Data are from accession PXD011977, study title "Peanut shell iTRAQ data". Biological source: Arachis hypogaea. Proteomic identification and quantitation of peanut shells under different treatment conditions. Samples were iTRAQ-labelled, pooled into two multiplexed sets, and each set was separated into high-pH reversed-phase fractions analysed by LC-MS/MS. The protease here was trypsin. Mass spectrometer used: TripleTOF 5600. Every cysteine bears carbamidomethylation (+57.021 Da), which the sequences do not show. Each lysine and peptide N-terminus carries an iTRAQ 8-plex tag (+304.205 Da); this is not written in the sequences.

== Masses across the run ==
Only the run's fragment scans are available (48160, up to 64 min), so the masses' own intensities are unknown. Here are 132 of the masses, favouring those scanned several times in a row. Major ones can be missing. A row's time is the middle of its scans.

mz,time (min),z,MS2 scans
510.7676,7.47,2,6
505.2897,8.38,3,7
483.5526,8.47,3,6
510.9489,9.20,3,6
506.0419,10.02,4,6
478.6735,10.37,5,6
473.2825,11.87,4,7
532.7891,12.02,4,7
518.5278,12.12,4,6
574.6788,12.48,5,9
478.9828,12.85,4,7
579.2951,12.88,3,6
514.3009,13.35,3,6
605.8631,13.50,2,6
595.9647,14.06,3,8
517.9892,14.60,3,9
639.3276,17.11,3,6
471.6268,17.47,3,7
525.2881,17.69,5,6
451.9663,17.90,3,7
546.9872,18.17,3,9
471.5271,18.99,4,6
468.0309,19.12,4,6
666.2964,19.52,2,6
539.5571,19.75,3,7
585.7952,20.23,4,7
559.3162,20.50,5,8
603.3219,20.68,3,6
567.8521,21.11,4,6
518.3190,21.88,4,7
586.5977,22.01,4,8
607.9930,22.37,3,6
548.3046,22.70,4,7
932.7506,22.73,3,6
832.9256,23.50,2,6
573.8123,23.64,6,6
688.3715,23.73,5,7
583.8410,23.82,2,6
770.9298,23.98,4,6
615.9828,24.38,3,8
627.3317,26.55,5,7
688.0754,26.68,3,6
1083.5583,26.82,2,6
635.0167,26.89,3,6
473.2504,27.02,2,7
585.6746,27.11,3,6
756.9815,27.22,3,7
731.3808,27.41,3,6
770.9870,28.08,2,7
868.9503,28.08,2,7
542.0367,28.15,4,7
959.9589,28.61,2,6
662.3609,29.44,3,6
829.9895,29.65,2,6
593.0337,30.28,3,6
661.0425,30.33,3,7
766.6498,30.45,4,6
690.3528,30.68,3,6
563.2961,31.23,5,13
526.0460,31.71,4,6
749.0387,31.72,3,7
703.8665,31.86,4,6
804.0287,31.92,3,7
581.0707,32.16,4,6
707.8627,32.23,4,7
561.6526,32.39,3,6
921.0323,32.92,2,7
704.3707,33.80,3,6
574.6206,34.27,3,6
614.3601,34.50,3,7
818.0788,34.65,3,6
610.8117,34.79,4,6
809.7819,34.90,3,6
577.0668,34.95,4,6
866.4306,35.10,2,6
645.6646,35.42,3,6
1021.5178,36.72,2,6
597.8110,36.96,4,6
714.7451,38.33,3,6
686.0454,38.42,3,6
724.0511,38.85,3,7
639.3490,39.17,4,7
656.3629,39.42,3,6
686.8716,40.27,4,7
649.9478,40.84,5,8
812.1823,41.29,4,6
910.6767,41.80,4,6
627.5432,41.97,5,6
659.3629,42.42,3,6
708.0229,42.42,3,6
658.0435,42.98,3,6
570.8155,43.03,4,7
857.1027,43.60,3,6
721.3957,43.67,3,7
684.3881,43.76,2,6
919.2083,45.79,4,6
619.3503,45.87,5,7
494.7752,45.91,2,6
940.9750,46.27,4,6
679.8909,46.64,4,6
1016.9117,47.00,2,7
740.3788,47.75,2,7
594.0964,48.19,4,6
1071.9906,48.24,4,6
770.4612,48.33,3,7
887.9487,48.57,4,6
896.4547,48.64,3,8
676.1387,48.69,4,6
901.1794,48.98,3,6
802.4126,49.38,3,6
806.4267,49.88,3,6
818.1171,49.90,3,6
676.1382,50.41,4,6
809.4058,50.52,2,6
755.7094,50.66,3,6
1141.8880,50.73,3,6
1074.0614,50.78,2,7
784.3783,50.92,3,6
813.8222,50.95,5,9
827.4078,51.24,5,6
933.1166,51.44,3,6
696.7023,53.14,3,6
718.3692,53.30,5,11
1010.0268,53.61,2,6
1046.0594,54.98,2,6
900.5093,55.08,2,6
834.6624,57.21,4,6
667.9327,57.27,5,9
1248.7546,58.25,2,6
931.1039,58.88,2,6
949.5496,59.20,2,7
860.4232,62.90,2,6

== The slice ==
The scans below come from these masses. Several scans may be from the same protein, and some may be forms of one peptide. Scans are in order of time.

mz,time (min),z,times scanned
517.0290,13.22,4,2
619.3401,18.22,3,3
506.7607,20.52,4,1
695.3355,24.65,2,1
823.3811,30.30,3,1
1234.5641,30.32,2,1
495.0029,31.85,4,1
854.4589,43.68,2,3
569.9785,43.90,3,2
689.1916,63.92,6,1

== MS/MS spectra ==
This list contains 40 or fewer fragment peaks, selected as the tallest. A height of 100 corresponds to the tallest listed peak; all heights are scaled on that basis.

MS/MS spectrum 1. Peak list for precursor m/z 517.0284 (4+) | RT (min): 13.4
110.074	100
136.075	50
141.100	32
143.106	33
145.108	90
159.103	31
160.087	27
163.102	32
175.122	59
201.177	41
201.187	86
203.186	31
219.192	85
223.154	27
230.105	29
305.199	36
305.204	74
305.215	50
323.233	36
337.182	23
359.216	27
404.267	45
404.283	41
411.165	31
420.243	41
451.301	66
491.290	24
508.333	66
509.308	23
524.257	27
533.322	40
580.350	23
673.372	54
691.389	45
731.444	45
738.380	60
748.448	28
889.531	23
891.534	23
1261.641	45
Peak identities: y2 +GK at 508.33, y4 +DN(+0.98) at 738.38, y9 at 1261.64, b1 +V at 404.28, b2 +E at 533.32, b4 +GT at 691.39, b4-H2O at 673.37
Possible identities:
#1 VEGTITDGHIDN(+0.98)GK [about even]

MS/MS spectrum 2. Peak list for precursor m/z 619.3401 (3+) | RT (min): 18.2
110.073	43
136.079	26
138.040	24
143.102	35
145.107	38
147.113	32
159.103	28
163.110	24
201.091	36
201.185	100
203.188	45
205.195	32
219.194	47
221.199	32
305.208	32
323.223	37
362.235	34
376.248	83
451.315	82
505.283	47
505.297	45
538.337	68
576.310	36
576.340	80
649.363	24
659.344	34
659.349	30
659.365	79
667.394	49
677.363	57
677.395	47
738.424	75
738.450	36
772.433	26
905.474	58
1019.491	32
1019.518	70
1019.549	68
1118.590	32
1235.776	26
Peak identities: y1 +K at 451.32, y2 +S at 538.34, y3 +E at 667.39, y4 +A at 738.42, b1 +A at 376.25, b2 +E at 505.30, b3 +A at 576.34, b4 +T at 677.36, b6 +ID at 905.47, b7 +N at 1019.52, b8 +V at 1118.59, b4-H2O at 659.37, b5-H2O at 772.43, whole tag at 305.21
Possible identities:
#1 AEATIDNVAESK [almost certain]

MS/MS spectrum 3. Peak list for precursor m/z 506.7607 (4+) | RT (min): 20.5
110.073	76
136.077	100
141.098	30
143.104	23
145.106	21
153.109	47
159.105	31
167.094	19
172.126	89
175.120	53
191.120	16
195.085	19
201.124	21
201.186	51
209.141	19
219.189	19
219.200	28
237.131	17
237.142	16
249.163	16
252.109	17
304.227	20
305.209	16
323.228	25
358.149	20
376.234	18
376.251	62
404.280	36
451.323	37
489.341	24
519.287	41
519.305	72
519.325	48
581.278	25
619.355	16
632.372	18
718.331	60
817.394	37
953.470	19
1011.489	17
Peak identities: y1 +R at 175.12, y4 +NYE at 581.28, y5 +H at 718.33, y6 +V at 817.39, y8 +GH at 1011.49, b1 +V at 404.28, b2 +D at 519.31, immonium H at 110.07, immonium Y at 136.08
Possible identities:
#1 VDIAFYGHVHNYER [almost certain]

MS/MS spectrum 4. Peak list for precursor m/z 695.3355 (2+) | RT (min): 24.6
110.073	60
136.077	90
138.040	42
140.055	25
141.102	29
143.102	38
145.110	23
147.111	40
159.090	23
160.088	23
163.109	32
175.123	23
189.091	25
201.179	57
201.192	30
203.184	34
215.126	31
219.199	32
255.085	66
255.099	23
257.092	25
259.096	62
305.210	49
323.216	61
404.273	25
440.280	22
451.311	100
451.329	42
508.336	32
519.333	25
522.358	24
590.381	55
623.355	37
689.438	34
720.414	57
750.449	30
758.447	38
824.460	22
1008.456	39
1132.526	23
Peak identities: -
Possible identities: no confident match

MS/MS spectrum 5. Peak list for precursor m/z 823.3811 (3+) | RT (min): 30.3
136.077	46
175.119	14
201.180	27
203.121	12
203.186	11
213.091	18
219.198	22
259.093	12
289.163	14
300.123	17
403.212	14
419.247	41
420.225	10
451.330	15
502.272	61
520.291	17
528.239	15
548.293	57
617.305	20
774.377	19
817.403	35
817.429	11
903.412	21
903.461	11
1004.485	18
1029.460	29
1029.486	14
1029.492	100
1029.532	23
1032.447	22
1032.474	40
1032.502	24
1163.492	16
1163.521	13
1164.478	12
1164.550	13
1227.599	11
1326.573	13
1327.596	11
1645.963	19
Peak identities: y1 +R at 175.12, y3 +GG at 289.16, y5 +GG at 403.21, y6 +V at 502.27, y7 +D at 617.31, y9 +SI at 817.43, y11 +PD at 1029.49, b2 +NE at 548.29, b6 at 1032.47, b7 +M at 1163.52, b8 +Y at 1326.57, y17-H2O++ at 903.41, a6 at 1004.49, int EE at 259.09, immonium Y at 136.08
Possible identities:
#1 NEPEEEMYLPDSIDVGGGGR [almost certain]

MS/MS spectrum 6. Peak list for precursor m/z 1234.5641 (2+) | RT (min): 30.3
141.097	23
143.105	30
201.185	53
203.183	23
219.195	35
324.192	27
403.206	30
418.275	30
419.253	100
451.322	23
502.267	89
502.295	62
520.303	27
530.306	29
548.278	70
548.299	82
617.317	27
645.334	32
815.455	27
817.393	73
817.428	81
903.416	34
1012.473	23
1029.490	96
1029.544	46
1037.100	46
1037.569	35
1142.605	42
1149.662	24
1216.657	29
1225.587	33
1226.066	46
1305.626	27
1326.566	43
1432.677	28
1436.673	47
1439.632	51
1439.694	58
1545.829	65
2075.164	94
The same neutral mass as scan 5, in a different charge state and at about the same time. Shared peaks include scan 5's b2, b8, y5, y6, y9 and y11.
Peak identities: y5 at 403.21, y6 +V at 502.27, y9 +SID at 817.43, y11 +PD at 1029.49, y13 +YL at 1305.63, y14 +M at 1436.67, b1 +N at 419.25, b2 +E at 548.30, b3 +P at 645.33, b8 at 1326.57, b9 +L at 1439.69, y11-NH3 at 1012.47, y17-H2O++ at 903.42, a2 at 520.30, parent-H2O++ at 1225.59, parent-NH3++ at 1226.07
Possible identities:
#1 NEPEEEMYLPDSIDVGGGGR [highly likely]

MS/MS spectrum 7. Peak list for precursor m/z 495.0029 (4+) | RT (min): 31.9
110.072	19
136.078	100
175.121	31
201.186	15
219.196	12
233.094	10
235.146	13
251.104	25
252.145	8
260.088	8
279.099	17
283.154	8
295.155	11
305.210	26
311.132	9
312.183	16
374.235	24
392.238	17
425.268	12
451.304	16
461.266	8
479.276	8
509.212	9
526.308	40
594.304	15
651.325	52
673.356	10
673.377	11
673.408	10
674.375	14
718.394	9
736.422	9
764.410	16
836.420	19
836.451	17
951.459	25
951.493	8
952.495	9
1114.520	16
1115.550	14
Peak identities: y1 +R at 175.12, y2 +H at 312.18, y3 +I at 425.27, y4 +T at 526.31, y5 +F at 673.38, y6 +Y at 836.45, y7 +D at 951.46, y8 +Y at 1114.52, b1 +S at 392.24, b2 +S at 479.28, b3 +D at 594.30, b4 +G at 651.33, b5 +L at 764.41, y2-NH3 at 295.16, b2-H2O at 461.27, int YD-CO at 251.10, int SDG at 260.09, int YD at 279.10, immonium H at 110.07, immonium Y at 136.08
Possible identities:
#1 SSDGLVYDYFTIHR [almost certain]

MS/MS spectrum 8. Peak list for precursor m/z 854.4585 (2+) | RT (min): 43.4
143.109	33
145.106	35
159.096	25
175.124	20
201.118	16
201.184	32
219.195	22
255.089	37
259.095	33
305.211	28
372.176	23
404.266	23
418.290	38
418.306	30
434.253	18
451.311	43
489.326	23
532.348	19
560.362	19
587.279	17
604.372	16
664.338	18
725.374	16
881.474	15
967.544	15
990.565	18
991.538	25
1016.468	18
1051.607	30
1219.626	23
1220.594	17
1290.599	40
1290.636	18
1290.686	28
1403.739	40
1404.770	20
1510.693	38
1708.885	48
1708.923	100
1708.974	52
Peak identities: y5 at 664.34, y10 at 1219.63, y11 +A at 1290.64, b1 +L at 418.29, b2 +A at 489.33, b3 +A at 560.36, whole tag at 305.21
Possible identities:
#1 LAALQNEFENVR [highly likely]

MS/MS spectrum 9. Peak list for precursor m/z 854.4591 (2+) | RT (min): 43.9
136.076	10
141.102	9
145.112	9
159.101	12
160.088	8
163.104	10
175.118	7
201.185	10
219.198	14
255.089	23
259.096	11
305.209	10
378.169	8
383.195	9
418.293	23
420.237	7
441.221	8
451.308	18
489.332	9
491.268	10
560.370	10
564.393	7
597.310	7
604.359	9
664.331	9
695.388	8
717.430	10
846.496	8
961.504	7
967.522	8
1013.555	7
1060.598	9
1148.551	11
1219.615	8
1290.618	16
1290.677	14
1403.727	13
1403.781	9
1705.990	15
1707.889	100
Same precursor as scan 8 and at about the same time. Shared peaks include scan 8's b1, b2, b3, y5, y10 and y11.
Peak identities: y1 +R at 175.12, y5 at 664.33, y9 at 1148.55, y10 +A at 1219.62, y11 +A at 1290.62, b1 +L at 418.29, b2 +A at 489.33, b3 +A at 560.37, whole tag at 305.21
Possible identities:
#1 LAALQNEFENVR [highly likely]

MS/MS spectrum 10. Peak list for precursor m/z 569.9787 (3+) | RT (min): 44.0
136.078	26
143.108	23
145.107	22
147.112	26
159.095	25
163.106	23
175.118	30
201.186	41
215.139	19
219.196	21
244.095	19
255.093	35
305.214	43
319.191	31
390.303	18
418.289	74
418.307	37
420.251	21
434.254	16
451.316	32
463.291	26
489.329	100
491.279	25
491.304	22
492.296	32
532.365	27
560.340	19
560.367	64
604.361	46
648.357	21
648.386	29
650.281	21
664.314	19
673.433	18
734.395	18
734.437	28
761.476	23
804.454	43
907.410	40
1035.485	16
The same neutral mass as scan 9, at another charge and at about the same time. The peaks in common include that scan's b1, b2, b3 and y1.
Peak identities: y1 +R at 175.12, y7 at 907.41, y8 +Q at 1035.49, b1 +L at 418.29, b2 +A at 489.33, b3 +A at 560.37, a1 at 390.30, a3 at 532.37
Possible identities:
#1 LAALQNEFENVR [almost certain]

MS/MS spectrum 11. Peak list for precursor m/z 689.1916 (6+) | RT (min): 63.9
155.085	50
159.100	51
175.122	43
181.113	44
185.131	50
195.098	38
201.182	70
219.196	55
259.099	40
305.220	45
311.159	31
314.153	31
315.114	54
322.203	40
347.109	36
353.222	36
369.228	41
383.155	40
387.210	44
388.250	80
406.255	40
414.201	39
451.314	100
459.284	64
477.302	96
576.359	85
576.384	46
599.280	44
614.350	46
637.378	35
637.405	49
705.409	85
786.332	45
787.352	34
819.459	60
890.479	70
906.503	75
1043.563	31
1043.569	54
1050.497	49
Peak identities: y1 +K at 451.31, y2 +W at 637.41, y5 +GPD at 906.50, y6 +H at 1043.56, y8++ +LA at 614.35, b1 +T at 406.26, b2 +A at 477.30, b3 +V at 576.36, b4 +E at 705.41, b5 +N at 819.46, b6 +A at 890.48, b2-H2O at 459.28, int CPG at 315.11, int PGVV at 353.22, int AVEN at 414.20
Possible identities:
#1 TAVENACPGVVSCADILALAAEISSVLAHGPDWK [highly likely]

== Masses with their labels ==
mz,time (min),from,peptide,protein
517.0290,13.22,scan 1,VEGTITDGHIDN(+0.98)GK (uncertain),"Cell division cycle 5-like protein (A0A445EDG4), if the peptide is right"
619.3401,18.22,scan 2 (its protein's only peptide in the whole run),AEATIDNVAESK,Rhodanese domain-containing protein (A0A445C1K3) (rests on one peptide)
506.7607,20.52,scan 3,VDIAFYGHVHNYER,Purple acid phosphatase (A0A445DPC3)
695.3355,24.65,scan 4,unknown,-
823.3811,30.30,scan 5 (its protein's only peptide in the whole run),NEPEEEMYLPDSIDVGGGGR,Ras-related protein Rab7 (A0A444XCD2) (rests on one peptide)
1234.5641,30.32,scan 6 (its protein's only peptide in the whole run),NEPEEEMYLPDSIDVGGGGR,Ras-related protein Rab7 (A0A444XCD2) (rests on one peptide)
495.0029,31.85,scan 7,SSDGLVYDYFTIHR,a variant or close relative of Purple acid phosphatase (A0A445DPC3)
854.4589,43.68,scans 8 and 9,LAALQNEFENVR,Cell division cycle 5-like protein (A0A445EDG4)
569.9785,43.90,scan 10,LAALQNEFENVR,Cell division cycle 5-like protein (A0A445EDG4)
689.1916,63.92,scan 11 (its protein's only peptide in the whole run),TAVENACPGVVSCADILALAAEISSVLAHGPDWK,Peroxidase (A0A445DIQ5) (rests on one peptide)

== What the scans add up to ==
- Scans 3 and 7: 2 peptides of Purple acid phosphatase (Ahy_A03g011025, A0A445DPC3) or of its close relatives.